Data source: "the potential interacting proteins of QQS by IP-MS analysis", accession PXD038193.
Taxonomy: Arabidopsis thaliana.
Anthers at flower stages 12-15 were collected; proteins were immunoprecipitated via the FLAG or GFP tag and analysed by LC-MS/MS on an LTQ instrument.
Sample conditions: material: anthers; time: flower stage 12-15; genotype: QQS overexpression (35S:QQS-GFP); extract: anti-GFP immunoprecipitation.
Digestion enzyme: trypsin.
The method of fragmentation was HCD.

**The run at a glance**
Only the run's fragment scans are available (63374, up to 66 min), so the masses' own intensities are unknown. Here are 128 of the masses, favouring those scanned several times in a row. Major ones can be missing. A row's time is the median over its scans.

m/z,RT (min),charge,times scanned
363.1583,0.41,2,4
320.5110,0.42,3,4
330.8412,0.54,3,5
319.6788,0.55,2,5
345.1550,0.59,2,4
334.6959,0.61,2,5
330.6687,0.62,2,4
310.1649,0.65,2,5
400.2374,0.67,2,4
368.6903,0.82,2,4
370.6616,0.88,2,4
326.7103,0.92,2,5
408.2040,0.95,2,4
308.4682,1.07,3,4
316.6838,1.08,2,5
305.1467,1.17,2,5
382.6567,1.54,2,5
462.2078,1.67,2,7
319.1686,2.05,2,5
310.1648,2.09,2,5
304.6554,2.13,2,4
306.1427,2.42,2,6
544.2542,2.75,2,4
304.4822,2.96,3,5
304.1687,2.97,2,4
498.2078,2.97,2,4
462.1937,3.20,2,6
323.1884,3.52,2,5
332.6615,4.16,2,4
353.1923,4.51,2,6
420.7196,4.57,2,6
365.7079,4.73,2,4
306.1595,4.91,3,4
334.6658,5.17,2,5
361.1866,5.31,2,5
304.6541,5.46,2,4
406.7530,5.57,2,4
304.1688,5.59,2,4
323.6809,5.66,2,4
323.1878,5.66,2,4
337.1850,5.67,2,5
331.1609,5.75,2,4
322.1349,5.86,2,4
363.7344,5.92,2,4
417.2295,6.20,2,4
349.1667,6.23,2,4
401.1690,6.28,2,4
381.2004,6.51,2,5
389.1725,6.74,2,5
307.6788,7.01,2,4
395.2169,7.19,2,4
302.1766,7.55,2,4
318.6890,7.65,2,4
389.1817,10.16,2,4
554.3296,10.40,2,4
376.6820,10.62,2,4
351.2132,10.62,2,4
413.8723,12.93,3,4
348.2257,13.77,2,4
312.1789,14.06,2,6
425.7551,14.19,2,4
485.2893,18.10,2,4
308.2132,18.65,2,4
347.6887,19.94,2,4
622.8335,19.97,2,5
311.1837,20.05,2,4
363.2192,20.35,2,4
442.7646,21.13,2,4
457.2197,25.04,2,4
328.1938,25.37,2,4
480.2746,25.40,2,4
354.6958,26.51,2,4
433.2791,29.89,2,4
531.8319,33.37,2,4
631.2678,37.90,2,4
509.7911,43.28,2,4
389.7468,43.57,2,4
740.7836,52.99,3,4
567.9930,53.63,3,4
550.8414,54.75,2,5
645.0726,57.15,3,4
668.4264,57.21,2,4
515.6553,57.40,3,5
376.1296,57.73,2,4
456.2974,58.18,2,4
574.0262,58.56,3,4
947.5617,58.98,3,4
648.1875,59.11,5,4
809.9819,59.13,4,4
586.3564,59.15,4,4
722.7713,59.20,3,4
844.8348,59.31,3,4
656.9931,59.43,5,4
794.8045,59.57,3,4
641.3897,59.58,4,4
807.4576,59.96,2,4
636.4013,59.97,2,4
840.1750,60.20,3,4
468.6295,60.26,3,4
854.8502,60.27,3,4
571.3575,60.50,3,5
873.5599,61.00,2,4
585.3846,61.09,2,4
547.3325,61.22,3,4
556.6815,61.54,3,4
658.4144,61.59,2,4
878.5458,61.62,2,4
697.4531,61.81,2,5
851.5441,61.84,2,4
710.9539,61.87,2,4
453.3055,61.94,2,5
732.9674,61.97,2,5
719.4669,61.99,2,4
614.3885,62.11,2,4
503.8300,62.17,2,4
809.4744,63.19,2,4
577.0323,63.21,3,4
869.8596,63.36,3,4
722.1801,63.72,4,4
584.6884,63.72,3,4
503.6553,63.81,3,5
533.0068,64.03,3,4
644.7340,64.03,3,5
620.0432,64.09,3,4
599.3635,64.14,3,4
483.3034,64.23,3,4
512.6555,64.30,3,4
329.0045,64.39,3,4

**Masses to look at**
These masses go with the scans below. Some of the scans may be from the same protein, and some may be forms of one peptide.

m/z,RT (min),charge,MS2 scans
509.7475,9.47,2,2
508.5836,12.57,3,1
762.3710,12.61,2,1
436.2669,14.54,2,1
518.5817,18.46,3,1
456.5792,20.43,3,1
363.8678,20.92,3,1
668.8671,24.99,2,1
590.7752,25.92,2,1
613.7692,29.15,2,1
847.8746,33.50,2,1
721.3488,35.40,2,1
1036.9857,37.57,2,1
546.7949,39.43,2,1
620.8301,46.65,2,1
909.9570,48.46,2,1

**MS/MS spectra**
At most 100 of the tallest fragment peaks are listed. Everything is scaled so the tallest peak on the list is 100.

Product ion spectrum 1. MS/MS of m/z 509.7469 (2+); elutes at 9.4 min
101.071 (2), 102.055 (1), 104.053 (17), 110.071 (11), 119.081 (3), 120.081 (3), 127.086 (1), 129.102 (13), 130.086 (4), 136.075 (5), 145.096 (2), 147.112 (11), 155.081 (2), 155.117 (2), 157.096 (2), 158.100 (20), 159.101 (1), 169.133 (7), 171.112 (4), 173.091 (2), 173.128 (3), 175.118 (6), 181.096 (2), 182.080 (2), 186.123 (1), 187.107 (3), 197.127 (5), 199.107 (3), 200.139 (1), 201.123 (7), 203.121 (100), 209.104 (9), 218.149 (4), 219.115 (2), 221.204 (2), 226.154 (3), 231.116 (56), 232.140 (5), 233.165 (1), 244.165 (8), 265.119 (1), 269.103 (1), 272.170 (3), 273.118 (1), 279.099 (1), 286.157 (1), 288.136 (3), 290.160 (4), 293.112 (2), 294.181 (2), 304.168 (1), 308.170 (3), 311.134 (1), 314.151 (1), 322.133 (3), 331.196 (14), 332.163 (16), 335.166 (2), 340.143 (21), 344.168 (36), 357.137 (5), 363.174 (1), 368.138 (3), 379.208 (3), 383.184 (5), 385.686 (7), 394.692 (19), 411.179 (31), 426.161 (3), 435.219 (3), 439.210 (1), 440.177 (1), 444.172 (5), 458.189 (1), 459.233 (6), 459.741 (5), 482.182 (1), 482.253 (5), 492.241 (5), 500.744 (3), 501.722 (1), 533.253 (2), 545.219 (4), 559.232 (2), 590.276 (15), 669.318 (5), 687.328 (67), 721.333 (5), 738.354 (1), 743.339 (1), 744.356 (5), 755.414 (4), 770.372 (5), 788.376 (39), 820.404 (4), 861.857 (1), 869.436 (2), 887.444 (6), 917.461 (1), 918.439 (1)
Peptide call: MVTPGSDSPK
Est. probability: 99%
Peak annotations:
- 104.053: immonium M
- 127.086: PG-CO internal
- 129.102: y1-H2O
- 130.086: y1-NH3
- 147.112: y1
- 155.081: PG internal
- 171.112: TP-CO internal
- 173.128: VT-CO internal
- 181.096: TP-H2O internal
- 199.107: TP internal
- 201.123: VT internal
- 203.121: a2
- 226.154: y2-H2O
- 231.116: b2
- 244.165: y2
- 304.168: a3
- 314.151: b3-H2O
- 331.196: y3
- 332.163: b3
- 335.166: y7-H2O^2
- 344.168: y7^2
- 357.137: PGSD internal
- 385.686: y8-H2O^2
- 394.692: y8^2
- 435.219: y9-H2O^2
- 444.172: PGSDS internal
- 500.744: precursor-H2O^2
- 533.253: y5
- 590.276: y6
- 669.318: y7-H2O
- 687.328: y7
- 770.372: y8-H2O
- 788.376: y8
- 869.436: y9-H2O
- 887.444: y9

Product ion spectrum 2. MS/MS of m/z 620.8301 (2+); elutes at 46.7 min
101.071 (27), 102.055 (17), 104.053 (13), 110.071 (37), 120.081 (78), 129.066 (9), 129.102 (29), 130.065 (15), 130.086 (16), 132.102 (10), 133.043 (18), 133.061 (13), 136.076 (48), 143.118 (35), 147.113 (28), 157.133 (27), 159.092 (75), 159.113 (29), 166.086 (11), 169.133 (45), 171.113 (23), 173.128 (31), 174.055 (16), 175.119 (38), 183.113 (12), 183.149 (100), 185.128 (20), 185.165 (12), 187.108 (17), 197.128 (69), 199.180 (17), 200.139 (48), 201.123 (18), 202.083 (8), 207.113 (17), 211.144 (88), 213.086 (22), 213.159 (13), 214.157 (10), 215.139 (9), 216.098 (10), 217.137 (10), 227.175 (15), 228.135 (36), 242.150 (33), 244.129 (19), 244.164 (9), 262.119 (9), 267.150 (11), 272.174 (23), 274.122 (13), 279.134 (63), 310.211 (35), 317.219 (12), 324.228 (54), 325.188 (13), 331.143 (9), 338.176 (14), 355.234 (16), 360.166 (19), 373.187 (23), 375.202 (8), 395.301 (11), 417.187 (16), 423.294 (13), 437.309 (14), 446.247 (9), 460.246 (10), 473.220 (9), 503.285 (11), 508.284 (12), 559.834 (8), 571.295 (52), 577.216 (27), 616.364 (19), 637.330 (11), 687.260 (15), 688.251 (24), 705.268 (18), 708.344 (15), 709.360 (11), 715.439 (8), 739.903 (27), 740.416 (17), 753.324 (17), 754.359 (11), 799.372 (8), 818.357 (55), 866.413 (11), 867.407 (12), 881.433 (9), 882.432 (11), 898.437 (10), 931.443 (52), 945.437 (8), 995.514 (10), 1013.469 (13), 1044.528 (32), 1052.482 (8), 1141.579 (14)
Peptide call: VPLLLQC(cam)GHGF
Est. probability: 99%
Peak annotations:
- 101.071: immonium Q
- 110.071: immonium H
- 120.081: immonium F
- 133.043: immonium C(cam)
- 166.086: y1
- 169.133: a2
- 197.128: b2
- 310.211: b3
- 324.228: PLL internal
- 355.234: LLQ internal
- 360.166: y3
- 395.301: a4
- 417.187: y4
- 423.294: b4
- 437.309: PLLL internal
- 571.295: y10^2
- 577.216: y5
- 688.251: y6-NH3
- 705.268: y6
- 818.357: y7
- 931.443: y8
- 1044.528: y9
- 1141.579: y10

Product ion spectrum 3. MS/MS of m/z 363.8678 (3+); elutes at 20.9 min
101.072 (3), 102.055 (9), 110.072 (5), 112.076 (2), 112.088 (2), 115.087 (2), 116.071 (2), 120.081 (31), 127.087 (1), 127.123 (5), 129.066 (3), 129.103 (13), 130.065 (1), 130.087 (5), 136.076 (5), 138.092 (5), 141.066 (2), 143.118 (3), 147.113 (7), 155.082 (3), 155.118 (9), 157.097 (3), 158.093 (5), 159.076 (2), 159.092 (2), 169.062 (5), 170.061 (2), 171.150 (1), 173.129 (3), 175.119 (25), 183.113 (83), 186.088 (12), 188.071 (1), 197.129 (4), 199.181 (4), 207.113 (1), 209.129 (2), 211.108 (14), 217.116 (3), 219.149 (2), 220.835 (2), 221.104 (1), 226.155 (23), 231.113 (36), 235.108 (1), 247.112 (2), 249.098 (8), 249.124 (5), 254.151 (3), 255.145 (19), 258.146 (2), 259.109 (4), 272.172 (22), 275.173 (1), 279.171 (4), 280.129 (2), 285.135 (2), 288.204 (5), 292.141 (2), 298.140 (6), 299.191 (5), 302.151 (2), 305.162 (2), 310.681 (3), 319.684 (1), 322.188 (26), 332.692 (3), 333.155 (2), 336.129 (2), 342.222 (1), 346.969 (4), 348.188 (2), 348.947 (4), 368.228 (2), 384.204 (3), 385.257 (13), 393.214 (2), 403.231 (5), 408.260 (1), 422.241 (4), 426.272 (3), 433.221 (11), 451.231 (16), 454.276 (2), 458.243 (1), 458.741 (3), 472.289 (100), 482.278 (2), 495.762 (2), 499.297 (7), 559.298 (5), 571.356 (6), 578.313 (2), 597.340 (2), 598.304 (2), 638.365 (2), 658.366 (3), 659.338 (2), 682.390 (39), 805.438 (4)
Peptide call: VGQFVHFQK
Est. probability: 90%
Peak annotations:
- 101.072: immonium Q
- 110.072: immonium H
- 120.081: immonium F
- 129.103: a2
- 130.087: y1-NH3
- 138.092: y2^2
- 147.113: y1
- 157.097: b2
- 258.146: y2-NH3
- 275.173: y2
- 422.241: y3
- 458.741: y7-NH3^2
- 495.762: y8^2
- 559.298: y4
- 658.366: y5
- 805.438: y6

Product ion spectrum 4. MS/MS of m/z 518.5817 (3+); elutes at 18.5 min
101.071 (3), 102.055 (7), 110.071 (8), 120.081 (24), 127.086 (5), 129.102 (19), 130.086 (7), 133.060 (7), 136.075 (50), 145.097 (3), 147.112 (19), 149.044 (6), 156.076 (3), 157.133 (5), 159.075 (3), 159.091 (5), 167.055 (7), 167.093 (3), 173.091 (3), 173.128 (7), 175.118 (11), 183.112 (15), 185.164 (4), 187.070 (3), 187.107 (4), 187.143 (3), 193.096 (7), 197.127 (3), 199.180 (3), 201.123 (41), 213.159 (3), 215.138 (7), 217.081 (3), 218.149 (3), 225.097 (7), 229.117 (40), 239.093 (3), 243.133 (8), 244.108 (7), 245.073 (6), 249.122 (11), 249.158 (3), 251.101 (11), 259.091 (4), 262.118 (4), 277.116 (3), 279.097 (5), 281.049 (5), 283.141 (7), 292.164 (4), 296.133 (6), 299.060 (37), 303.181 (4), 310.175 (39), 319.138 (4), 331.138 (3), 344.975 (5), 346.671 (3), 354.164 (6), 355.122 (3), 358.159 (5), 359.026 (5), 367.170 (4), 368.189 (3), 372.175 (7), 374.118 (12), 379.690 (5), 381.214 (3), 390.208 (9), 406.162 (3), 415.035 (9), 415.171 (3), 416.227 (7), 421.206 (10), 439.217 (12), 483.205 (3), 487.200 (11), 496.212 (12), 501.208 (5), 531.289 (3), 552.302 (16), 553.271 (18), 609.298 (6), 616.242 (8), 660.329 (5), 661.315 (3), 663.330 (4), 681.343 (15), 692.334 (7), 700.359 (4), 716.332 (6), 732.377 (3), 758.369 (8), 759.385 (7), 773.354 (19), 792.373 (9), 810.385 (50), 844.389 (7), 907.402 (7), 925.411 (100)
Peptide call: SHAAELTAGYYNTR
Est. probability: 99%
Peak annotations:
- 102.055: immonium E
- 110.071: immonium H
- 136.075: immonium Y
- 175.118: y1
- 225.097: b2
- 296.133: b3
- 346.671: b7-H2O^2
- 367.170: b4
- 390.208: y3
- 496.212: b5
- 553.271: y4
- 609.298: b6
- 692.334: b7-H2O
- 716.332: y5
- 773.354: y6
- 844.389: y7

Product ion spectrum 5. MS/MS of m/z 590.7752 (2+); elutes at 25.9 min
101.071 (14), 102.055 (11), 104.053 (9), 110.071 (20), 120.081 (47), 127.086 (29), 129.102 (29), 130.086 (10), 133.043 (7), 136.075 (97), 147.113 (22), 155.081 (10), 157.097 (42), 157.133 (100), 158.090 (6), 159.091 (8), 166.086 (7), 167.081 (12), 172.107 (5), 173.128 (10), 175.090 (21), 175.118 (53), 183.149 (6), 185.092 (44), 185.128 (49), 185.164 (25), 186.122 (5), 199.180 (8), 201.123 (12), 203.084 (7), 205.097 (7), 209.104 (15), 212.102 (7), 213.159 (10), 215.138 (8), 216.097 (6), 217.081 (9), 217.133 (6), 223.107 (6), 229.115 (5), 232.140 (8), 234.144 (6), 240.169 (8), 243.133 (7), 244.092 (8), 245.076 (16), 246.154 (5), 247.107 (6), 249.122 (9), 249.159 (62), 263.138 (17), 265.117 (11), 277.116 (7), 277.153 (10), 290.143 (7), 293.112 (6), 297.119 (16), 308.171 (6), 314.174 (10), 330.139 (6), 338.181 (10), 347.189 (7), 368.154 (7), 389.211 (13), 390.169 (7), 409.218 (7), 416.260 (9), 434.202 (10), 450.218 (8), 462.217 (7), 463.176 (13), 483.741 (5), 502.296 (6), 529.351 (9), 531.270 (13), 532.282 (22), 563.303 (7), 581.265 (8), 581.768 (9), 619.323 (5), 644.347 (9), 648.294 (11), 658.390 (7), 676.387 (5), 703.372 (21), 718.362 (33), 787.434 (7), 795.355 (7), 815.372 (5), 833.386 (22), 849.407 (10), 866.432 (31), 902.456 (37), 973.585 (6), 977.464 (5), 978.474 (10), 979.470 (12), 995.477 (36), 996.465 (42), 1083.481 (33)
Peptide call: PSYDWSNVGR
Est. probability: 99%
Peak annotations:
- 136.075: immonium Y
- 157.097: a2
- 158.090: y1-NH3
- 159.091: immonium W
- 167.081: b2-H2O
- 175.118: y1
- 185.092: b2
- 232.140: y2
- 463.176: b4
- 532.282: y5
- 581.768: precursor-H2O^2
- 718.362: y6
- 815.372: y7-H2O
- 833.386: y7
- 1083.481: y9

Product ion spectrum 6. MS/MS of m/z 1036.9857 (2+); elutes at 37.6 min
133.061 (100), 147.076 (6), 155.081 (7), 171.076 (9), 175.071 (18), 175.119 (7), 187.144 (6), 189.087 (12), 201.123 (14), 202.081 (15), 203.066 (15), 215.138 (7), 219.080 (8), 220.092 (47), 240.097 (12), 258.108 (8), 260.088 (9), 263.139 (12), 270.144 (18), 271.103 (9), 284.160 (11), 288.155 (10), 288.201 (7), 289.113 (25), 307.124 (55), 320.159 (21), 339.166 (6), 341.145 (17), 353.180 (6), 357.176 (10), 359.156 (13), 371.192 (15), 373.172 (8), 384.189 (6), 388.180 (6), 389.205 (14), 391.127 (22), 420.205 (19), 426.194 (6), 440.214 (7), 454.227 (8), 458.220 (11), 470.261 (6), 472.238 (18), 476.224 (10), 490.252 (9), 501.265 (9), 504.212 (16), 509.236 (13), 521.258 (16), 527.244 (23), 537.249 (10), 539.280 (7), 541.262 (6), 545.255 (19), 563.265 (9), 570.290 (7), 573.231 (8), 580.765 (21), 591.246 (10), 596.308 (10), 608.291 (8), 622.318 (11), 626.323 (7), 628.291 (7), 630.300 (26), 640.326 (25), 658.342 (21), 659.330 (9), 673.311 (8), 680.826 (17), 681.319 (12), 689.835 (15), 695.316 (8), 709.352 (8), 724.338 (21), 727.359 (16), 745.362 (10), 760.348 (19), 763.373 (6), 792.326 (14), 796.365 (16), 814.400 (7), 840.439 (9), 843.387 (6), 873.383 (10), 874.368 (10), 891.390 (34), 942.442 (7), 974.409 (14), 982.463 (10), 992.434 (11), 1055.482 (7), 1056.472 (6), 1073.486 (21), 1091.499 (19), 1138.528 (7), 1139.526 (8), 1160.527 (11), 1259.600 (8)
Peptide call: MSGDLSSNVTVSVTSSTISSN
Est. probability: 99%
Peak annotations:
- 133.061: y1
- 147.076: SS-CO internal
- 171.076: TS-H2O internal
- 175.071: SS internal
- 187.144: TI-CO internal
- 189.087: TS internal
- 201.123: LS internal
- 202.081: y2-H2O
- 203.066: y2-NH3
- 215.138: TI internal
- 219.080: b2
- 220.092: y2
- 260.088: SGD internal
- 270.144: LSS-H2O internal
- 288.155: LSS internal
- 289.113: y3-H2O
- 307.124: y3
- 373.172: SGDL internal
- 388.180: SSNV internal
- 389.205: SSTI internal
- 391.127: b4
- 420.205: y4
- 504.212: b5
- 521.258: y5
- 573.231: b6-H2O
- 591.246: b6
- 608.291: y6
- 695.316: y7
- 792.326: b8
- 796.365: y8
- 873.383: b9-H2O
- 874.368: b9-NH3
- 891.390: b9
- 974.409: b10-H2O
- 982.463: y10
- 992.434: b10
- 1073.486: b11-H2O
- 1091.499: b11
- 1160.527: b12-H2O
- 1259.600: b13-H2O

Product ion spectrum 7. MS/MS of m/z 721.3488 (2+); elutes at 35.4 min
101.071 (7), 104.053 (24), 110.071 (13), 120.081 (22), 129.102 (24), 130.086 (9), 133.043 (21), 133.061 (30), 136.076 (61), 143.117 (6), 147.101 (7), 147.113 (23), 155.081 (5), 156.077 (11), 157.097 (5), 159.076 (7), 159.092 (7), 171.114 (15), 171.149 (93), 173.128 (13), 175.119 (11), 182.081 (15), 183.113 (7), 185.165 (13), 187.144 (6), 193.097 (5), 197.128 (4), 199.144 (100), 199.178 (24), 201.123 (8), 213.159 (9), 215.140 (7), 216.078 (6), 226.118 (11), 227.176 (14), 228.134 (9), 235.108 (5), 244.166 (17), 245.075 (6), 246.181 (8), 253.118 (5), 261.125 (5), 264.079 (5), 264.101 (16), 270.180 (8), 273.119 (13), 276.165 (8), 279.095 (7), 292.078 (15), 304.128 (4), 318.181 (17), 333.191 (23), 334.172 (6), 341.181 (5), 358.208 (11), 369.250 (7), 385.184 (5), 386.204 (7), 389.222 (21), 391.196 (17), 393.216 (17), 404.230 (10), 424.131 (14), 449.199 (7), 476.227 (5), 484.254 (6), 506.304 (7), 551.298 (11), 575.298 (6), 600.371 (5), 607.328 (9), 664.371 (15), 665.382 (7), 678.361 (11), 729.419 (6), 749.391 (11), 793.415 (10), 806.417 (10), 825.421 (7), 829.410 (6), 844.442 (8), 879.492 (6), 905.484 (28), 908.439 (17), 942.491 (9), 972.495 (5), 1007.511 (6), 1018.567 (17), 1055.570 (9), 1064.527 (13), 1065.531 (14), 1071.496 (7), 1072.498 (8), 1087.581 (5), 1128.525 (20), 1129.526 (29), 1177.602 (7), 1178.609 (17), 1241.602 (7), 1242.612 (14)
Peptide call: GVAELHAAGVIC(cam)MN
Est. probability: 99%
Peak annotations:
- 104.053: immonium M
- 110.071: immonium H
- 129.102: a2
- 133.043: immonium C(cam)
- 133.061: y1
- 157.097: b2
- 228.134: b3
- 264.101: y2
- 424.131: y3
- 678.361: b7
- 749.391: b8
- 806.417: b9
- 905.484: b10
- 1018.567: b11
- 1178.609: b12

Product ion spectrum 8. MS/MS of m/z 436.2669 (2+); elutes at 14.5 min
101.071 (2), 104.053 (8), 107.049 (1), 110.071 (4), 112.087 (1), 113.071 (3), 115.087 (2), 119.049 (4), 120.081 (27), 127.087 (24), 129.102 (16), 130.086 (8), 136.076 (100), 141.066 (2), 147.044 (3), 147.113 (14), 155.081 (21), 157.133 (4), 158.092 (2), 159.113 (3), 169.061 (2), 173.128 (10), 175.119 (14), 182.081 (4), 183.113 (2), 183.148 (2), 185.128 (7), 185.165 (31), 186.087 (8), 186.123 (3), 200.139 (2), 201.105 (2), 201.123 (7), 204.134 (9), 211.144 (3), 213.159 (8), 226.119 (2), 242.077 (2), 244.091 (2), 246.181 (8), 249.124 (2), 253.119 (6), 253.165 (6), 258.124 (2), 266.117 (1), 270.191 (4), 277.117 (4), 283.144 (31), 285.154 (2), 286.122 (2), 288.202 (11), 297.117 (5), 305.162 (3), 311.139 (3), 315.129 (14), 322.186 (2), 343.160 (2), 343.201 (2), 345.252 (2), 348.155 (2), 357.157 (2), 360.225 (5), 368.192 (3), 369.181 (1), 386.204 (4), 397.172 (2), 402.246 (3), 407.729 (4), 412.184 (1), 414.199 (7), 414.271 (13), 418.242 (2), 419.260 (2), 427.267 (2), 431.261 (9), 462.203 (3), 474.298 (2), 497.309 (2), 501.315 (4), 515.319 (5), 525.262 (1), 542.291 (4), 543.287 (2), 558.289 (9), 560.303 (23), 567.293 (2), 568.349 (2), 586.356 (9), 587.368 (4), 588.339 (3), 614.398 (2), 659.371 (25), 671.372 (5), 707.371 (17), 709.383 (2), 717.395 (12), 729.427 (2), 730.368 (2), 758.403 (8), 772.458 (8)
Peptide call: VLANEVVK
Est. probability: 99%
Peak annotations:
- 129.102: y1-H2O
- 130.086: y1-NH3
- 147.113: y1
- 185.165: a2
- 213.159: b2
- 246.181: y2
- 345.252: y3
- 427.267: precursor-H2O^2
- 474.298: y4
- 588.339: y5
- 659.371: y6
- 772.458: y7
Probably co-isolated: YFEANVK/2 at m/z 435.72, with b2 311.139, y3 360.225, y4 431.261, y5 560.303, y6 707.371

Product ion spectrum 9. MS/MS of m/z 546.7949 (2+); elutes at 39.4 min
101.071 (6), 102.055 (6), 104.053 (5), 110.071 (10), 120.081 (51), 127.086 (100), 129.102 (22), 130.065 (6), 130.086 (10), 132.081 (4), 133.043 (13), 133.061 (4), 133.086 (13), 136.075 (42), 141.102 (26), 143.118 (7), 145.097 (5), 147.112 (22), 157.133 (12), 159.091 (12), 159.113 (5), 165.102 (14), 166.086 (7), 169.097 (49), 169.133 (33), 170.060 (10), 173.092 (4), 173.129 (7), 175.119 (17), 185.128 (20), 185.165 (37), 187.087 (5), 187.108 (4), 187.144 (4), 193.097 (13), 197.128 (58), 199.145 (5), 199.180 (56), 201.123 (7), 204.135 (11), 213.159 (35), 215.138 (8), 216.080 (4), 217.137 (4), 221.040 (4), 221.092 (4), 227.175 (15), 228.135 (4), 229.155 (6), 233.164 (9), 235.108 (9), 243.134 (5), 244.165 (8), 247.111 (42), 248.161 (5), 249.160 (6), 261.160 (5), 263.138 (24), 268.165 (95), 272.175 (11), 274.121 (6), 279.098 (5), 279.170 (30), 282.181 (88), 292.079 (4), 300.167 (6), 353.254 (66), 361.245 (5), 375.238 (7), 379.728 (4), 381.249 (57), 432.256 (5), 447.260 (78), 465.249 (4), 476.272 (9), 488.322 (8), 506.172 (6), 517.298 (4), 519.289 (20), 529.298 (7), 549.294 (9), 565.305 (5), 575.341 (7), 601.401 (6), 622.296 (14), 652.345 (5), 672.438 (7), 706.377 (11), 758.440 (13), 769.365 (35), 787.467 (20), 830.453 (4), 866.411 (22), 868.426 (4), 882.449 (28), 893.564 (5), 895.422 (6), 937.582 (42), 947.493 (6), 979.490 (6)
Peptide call: LLC(cam)MVDLTK
Est. probability: 90%
Peak annotations:
- 104.053: immonium M
- 129.102: y1-H2O
- 130.086: y1-NH3
- 133.043: immonium C(cam)
- 147.112: y1
- 199.180: a2
- 227.175: b2
- 248.161: y2
- 279.170: y5-H2O^2
- 361.245: y3
- 476.272: y4
- 575.341: y5
- 706.377: y6
- 866.411: y7
- 979.490: y8
Probably co-isolated: FC(cam)DALISIR/2 at m/z 547.78, with y1 175.119, y3 375.238, y4 488.322, y5 601.401, y6 672.438, y7 787.467, y8 947.493

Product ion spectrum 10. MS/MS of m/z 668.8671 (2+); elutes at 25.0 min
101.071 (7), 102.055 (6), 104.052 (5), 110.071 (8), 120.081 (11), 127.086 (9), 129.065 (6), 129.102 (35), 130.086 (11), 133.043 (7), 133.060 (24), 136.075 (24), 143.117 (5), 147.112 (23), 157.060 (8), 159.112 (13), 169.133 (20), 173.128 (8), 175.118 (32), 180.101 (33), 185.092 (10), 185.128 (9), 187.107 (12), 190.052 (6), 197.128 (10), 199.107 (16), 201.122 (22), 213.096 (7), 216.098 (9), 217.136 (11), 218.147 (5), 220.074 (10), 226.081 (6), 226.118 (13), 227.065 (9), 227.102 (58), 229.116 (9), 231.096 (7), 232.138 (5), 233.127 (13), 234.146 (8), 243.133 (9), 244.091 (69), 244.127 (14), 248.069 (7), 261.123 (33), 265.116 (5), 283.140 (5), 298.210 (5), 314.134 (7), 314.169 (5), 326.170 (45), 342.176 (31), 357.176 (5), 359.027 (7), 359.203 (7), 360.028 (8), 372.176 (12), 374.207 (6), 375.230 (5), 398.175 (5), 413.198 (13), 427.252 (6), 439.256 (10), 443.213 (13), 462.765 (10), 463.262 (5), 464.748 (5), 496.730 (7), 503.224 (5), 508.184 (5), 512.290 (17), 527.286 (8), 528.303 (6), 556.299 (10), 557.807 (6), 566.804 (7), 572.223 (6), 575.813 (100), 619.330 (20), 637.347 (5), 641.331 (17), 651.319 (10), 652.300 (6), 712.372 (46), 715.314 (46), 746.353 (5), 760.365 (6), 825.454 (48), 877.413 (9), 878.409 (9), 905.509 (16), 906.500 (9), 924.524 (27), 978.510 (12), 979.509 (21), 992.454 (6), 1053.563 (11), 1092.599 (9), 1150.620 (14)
Peptide call: VSPEVIAEHTVR
Est. probability: 99%
Peak annotations:
- 102.055: immonium E
- 110.071: immonium H
- 159.112: a2
- 175.118: y1
- 187.107: b2
- 314.134: SPE internal
- 314.169: IAE internal
- 326.170: PEV internal
- 375.230: y3
- 413.198: b4
- 439.256: PEVI internal
- 462.765: y8^2
- 512.290: y4
- 527.286: y9^2
- 566.804: y10-H2O^2
- 575.813: y10^2
- 619.330: y11^2
- 641.331: y5
- 712.372: y6
- 825.454: y7
- 924.524: y8
- 1053.563: y9
- 1150.620: y10

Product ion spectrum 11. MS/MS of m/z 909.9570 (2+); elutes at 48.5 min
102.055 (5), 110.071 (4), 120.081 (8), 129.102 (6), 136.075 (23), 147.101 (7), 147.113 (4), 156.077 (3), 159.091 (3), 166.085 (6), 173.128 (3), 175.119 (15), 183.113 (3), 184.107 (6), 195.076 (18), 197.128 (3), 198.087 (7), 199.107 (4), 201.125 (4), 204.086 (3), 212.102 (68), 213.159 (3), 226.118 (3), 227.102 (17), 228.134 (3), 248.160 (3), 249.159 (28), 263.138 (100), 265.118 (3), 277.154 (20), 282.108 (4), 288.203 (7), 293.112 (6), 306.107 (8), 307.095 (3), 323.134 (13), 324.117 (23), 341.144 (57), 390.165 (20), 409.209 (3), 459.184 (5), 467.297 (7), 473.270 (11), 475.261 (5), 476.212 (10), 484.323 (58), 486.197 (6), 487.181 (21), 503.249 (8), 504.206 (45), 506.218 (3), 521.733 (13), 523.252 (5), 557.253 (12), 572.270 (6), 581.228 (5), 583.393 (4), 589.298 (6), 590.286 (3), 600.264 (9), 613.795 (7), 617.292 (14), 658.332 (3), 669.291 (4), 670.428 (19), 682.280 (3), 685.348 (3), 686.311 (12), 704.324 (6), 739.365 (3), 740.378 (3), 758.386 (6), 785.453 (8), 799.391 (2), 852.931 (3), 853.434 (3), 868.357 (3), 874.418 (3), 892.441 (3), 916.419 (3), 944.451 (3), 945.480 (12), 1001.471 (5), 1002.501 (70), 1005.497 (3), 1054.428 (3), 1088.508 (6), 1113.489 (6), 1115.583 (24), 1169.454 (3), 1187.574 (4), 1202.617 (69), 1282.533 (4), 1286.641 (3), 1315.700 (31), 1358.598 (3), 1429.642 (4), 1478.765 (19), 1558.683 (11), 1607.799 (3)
Peptide call: NPEYISLGC(cam)DSVPVLR
Est. probability: 99%
Peak annotations:
- 102.055: immonium E
- 136.075: immonium Y
- 173.128: IS-CO internal
- 175.119: y1
- 183.113: IS-H2O internal
- 184.107: a2
- 195.076: b2-NH3
- 197.128: VP internal
- 199.107: PE-CO internal
- 201.125: IS internal
- 212.102: b2
- 213.159: VL internal
- 227.102: PE internal
- 249.159: YI-CO internal
- 265.118: EY-CO internal
- 277.154: YI internal
- 288.203: y2
- 293.112: EY internal
- 323.134: b3-H2O
- 324.117: b3-NH3
- 341.144: b3
- 390.165: PEY internal
- 467.297: y4-NH3
- 476.212: a4
- 484.323: y4
- 486.197: b4-H2O
- 487.181: b4-NH3
- 503.249: PEYI internal
- 504.206: b4
- 583.393: y5
- 589.298: a5
- 600.264: b5-NH3
- 617.292: b5
- 670.428: y6
- 686.311: b6-H2O
- 704.324: b6
- 785.453: y7
- 799.391: b7-H2O
- 852.931: y15^2
- 853.434: y15^2 isotope
- 945.480: y8
- 1002.501: y9
- 1115.583: y10
- 1202.617: y11
- 1315.700: y12
- 1478.765: y13
- 1607.799: y14

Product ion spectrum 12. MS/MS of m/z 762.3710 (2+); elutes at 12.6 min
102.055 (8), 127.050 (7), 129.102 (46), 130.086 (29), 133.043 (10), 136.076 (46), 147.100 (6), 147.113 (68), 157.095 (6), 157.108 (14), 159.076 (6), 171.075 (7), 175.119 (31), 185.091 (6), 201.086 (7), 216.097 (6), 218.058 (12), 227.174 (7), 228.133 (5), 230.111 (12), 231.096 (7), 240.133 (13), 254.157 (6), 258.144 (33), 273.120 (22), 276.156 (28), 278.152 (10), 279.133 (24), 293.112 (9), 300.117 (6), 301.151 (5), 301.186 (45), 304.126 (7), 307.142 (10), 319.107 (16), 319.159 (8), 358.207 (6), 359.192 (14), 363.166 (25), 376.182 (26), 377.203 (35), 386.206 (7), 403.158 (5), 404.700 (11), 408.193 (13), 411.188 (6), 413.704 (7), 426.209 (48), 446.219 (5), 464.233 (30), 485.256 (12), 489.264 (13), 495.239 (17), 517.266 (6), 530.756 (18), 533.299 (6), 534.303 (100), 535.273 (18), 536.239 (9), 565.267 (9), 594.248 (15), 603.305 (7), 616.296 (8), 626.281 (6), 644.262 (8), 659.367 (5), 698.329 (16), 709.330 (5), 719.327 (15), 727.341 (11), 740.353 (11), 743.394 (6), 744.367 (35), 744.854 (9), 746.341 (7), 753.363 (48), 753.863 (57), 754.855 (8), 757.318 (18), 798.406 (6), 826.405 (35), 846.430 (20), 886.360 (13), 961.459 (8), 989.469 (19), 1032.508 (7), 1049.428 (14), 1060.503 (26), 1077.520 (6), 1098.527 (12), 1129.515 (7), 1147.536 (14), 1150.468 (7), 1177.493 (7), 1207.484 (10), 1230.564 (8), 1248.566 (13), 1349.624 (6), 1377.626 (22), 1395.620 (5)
Peptide call: RPGDAETVYASTEK
Est. probability: 99%
Peak annotations:
- 102.055: immonium E
- 129.102: y1-H2O
- 130.086: y1-NH3
- 136.076: immonium Y
- 147.113: y1
- 159.076: AS internal
- 201.086: AE internal
- 231.096: ET internal
- 254.157: b2
- 258.144: y2-H2O
- 276.156: y2
- 359.192: y3-H2O
- 377.203: y3
- 404.700: b8-H2O^2
- 408.193: b4-H2O
- 413.704: b8^2
- 426.209: b4
- 446.219: y4-H2O
- 464.233: y4
- 495.239: b9^2
- 517.266: y5-H2O
- 530.756: b10^2
- 535.273: y5
- 565.267: b11-H2O^2
- 626.281: b6
- 698.329: y6
- 709.330: b7-H2O
- 727.341: b7
- 753.363: precursor-H2O^2
- 753.863: precursor-NH3^2
- 798.406: a8
- 826.405: b8
- 989.469: b9
- 1032.508: a10
- 1060.503: b10
- 1098.527: y10
- 1129.515: b11-H2O
- 1147.536: b11
- 1230.564: b12-H2O
- 1248.566: b12
- 1349.624: y13-H2O
- 1377.626: b13

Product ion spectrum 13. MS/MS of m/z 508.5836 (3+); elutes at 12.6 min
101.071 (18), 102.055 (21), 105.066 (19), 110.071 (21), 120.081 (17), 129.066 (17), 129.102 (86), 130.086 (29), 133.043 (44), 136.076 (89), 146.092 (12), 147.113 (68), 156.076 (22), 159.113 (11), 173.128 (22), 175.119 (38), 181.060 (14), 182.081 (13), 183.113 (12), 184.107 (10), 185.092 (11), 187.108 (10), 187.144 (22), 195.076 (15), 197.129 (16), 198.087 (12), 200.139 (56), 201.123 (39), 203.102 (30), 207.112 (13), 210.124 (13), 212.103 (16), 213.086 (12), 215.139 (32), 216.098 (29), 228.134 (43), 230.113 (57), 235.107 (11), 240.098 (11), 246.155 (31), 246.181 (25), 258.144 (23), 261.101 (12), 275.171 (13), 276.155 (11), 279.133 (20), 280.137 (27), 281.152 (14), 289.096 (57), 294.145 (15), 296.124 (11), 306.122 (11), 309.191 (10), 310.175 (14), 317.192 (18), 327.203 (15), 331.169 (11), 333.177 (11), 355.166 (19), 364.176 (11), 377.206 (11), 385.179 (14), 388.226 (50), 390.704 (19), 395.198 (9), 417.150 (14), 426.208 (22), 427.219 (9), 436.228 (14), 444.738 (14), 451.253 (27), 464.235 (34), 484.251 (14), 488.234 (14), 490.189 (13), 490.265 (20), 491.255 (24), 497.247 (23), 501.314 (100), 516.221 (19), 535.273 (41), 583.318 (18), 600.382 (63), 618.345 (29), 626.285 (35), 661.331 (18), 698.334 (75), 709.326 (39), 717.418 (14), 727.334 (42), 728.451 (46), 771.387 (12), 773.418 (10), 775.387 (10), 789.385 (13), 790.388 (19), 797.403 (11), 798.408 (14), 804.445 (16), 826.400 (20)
Same neutral mass as scan 12, in a different charge state and at about the same time. The peaks in common include scan 12's b7, b8, y1, y2, y3, y4, y5 and y6.
Peptide call: RPGDAETVYASTEK
Est. probability: 99%
Peak annotations:
- 102.055: immonium E
- 129.102: y1-H2O
- 130.086: y1-NH3
- 136.076: immonium Y
- 147.113: y1
- 258.144: y2-H2O
- 276.155: y2
- 355.166: b7-H2O^2
- 364.176: b7^2
- 377.206: y3
- 426.208: b4
- 464.235: y4
- 497.247: b5
- 535.273: y5
- 626.285: b6
- 698.334: y6
- 709.326: b7-H2O
- 727.334: b7
- 797.403: y7
- 798.408: a8
- 826.400: b8

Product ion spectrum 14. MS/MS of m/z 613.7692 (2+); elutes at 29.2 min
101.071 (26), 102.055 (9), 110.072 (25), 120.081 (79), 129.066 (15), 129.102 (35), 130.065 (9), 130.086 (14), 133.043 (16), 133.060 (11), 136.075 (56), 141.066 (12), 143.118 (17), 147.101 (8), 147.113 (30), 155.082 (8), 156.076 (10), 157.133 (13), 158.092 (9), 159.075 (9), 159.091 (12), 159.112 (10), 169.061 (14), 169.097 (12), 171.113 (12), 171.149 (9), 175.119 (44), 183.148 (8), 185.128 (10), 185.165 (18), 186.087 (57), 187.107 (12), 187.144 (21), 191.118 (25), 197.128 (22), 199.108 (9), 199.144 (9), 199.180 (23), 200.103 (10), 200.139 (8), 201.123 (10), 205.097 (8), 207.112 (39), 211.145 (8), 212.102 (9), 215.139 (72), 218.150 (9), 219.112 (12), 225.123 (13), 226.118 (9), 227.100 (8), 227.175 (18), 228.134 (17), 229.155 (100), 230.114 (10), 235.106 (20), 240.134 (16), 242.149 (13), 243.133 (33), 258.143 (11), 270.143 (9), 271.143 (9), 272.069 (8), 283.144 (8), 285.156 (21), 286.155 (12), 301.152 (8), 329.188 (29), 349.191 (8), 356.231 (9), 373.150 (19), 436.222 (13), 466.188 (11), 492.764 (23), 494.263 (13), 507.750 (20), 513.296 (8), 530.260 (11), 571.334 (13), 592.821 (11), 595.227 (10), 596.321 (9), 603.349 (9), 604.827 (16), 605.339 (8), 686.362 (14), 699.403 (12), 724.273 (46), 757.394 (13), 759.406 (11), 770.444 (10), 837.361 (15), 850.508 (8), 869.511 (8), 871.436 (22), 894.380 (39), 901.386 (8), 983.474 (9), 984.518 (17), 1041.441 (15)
Peptide call: ANFGIEEMC(cam)R
Est. probability: 99%
Peak annotations:
- 102.055: immonium E
- 120.081: immonium F
- 133.043: immonium C(cam)
- 158.092: a2
- 169.061: b2-NH3
- 175.119: y1
- 186.087: b2
- 373.150: b4-NH3
- 466.188: y3
- 595.227: y4
- 724.273: y5
- 837.361: y6
- 894.380: y7
- 1041.441: y8

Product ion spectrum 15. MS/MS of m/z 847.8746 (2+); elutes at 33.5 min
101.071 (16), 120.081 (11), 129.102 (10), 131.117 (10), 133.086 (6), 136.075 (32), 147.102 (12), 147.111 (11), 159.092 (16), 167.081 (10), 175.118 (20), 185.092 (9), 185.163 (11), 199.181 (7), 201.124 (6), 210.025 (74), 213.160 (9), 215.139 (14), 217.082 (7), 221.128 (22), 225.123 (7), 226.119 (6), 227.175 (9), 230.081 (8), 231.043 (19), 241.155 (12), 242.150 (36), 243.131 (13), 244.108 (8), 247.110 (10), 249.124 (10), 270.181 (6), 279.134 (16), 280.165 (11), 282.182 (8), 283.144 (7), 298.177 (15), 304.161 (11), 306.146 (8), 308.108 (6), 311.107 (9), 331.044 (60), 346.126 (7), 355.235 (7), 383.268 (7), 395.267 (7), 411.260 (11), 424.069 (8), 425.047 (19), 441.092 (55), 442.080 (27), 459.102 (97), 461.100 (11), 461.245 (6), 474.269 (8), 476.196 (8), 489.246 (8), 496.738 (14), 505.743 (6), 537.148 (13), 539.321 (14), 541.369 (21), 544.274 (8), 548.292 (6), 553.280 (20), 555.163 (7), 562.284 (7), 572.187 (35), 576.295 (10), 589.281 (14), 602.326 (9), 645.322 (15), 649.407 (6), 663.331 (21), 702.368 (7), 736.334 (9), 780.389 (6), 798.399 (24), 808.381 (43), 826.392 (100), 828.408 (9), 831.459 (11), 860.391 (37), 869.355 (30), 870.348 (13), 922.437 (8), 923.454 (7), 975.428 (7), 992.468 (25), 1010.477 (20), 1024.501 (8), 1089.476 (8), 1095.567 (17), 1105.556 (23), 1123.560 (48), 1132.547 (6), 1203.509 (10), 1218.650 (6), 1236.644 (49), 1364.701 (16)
Peptide call: TFGWNNDPC(cam)EAVER
Est. probability: 90%
Peak annotations:
- 120.081: immonium F
- 159.092: immonium W
- 175.118: y1
- 221.128: a2
- 249.124: b2
- 304.161: y2
- 306.146: b3
- 474.269: y4
- 860.391: y7
- 975.428: y8
- 1089.476: y9
- 1203.509: y10

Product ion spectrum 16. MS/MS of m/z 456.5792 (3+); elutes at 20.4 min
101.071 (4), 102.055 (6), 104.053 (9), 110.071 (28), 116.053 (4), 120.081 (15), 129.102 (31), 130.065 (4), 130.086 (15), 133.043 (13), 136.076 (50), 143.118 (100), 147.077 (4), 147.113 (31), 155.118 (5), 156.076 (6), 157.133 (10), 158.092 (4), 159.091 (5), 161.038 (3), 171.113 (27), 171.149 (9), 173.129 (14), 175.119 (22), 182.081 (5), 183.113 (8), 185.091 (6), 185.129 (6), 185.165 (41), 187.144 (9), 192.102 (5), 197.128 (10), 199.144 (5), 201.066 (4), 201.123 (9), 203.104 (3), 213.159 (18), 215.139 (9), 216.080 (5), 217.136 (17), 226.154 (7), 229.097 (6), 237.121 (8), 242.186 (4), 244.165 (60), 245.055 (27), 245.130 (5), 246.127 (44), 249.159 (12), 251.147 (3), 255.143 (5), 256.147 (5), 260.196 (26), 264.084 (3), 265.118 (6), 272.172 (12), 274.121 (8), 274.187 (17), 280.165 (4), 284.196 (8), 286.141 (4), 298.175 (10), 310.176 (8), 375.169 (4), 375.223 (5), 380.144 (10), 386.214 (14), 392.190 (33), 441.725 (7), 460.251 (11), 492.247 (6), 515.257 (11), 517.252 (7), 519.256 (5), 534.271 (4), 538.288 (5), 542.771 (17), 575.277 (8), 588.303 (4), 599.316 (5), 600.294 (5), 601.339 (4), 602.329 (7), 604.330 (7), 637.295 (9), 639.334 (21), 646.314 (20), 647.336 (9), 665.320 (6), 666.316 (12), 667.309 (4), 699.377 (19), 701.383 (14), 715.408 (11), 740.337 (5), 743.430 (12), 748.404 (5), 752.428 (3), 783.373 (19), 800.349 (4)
Peptide call: GIITTVHADGEVR
Est. probability: 99%
Peak annotations:
- 102.055: immonium E
- 110.071: immonium H
- 143.118: a2
- 158.092: y1-NH3
- 171.113: b2
- 175.119: y1
- 274.187: y2
- 284.196: b3
- 286.141: GEV internal
- 392.190: y7^2
- 441.725: y8^2
- 460.251: y4
- 492.247: y9^2
- 542.771: y10^2
- 575.277: y5
- 588.303: b12-H2O^2
- 599.316: y11^2
- 646.314: y6
- 647.336: y12-NH3^2
- 783.373: y7

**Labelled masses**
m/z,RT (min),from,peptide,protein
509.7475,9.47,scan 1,MVTPGSDSPK,FBA8 (or a close relative)
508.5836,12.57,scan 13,RPGDAETVYASTEK,UGE4
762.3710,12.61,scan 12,RPGDAETVYASTEK,UGE4
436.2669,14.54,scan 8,VLANEVVK,KEG
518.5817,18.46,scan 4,SHAAELTAGYYNTR,BAM3
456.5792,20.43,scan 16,GIITTVHADGEVR,KEG
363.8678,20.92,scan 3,VGQFVHFQK,KEG
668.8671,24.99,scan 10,VSPEVIAEHTVR,FBA8
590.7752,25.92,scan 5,PSYDWSNVGR,KEG
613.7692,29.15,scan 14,ANFGIEEMC(cam)R,UGE4
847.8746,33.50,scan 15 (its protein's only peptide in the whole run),TFGWNNDPC(cam)EAVER,LCKB2 (rests on one peptide)
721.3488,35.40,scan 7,GVAELHAAGVIC(cam)MN,KEG
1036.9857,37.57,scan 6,MSGDLSSNVTVSVTSSTISSN,"KRT2 of Homo sapiens (or a close relative), a contaminant"
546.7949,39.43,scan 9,LLC(cam)MVDLTK,SAC4 (or a close relative)
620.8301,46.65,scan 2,VPLLLQC(cam)GHGF,KEG
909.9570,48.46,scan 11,NPEYISLGC(cam)DSVPVLR,BAM3

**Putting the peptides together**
- Scans 1 and 10: 2 peptides of Fructose-bisphosphate aldolase 8, cytosolic (FBA8, Q9LF98). These scans cover residues 228-249 of its 358 residues. 1 of the peptides could also come from a close relative.
- Scans 2, 3, 5, 7, 8 and 16: 6 peptides of E3 ubiquitin-protein ligase KEG (KEG, Q9FY48). These scans cover residues 23-33, 256-269, 916-923, 1258-1267, 1308-1316 and 1334-1346 of its 1625 residues.
- Scans 4 and 11: 2 peptides of Beta-amylase 3, chloroplastic (BAM3, O23553). These scans cover residues 205-220 and 383-396 of its 548 residues.
- Scans 12, 13 and 14: 2 peptides of UDP-glucose 4-epimerase 4 (UGE4, Q9C7W7). These scans cover residues 297-310 and 319-328 of its 348 residues.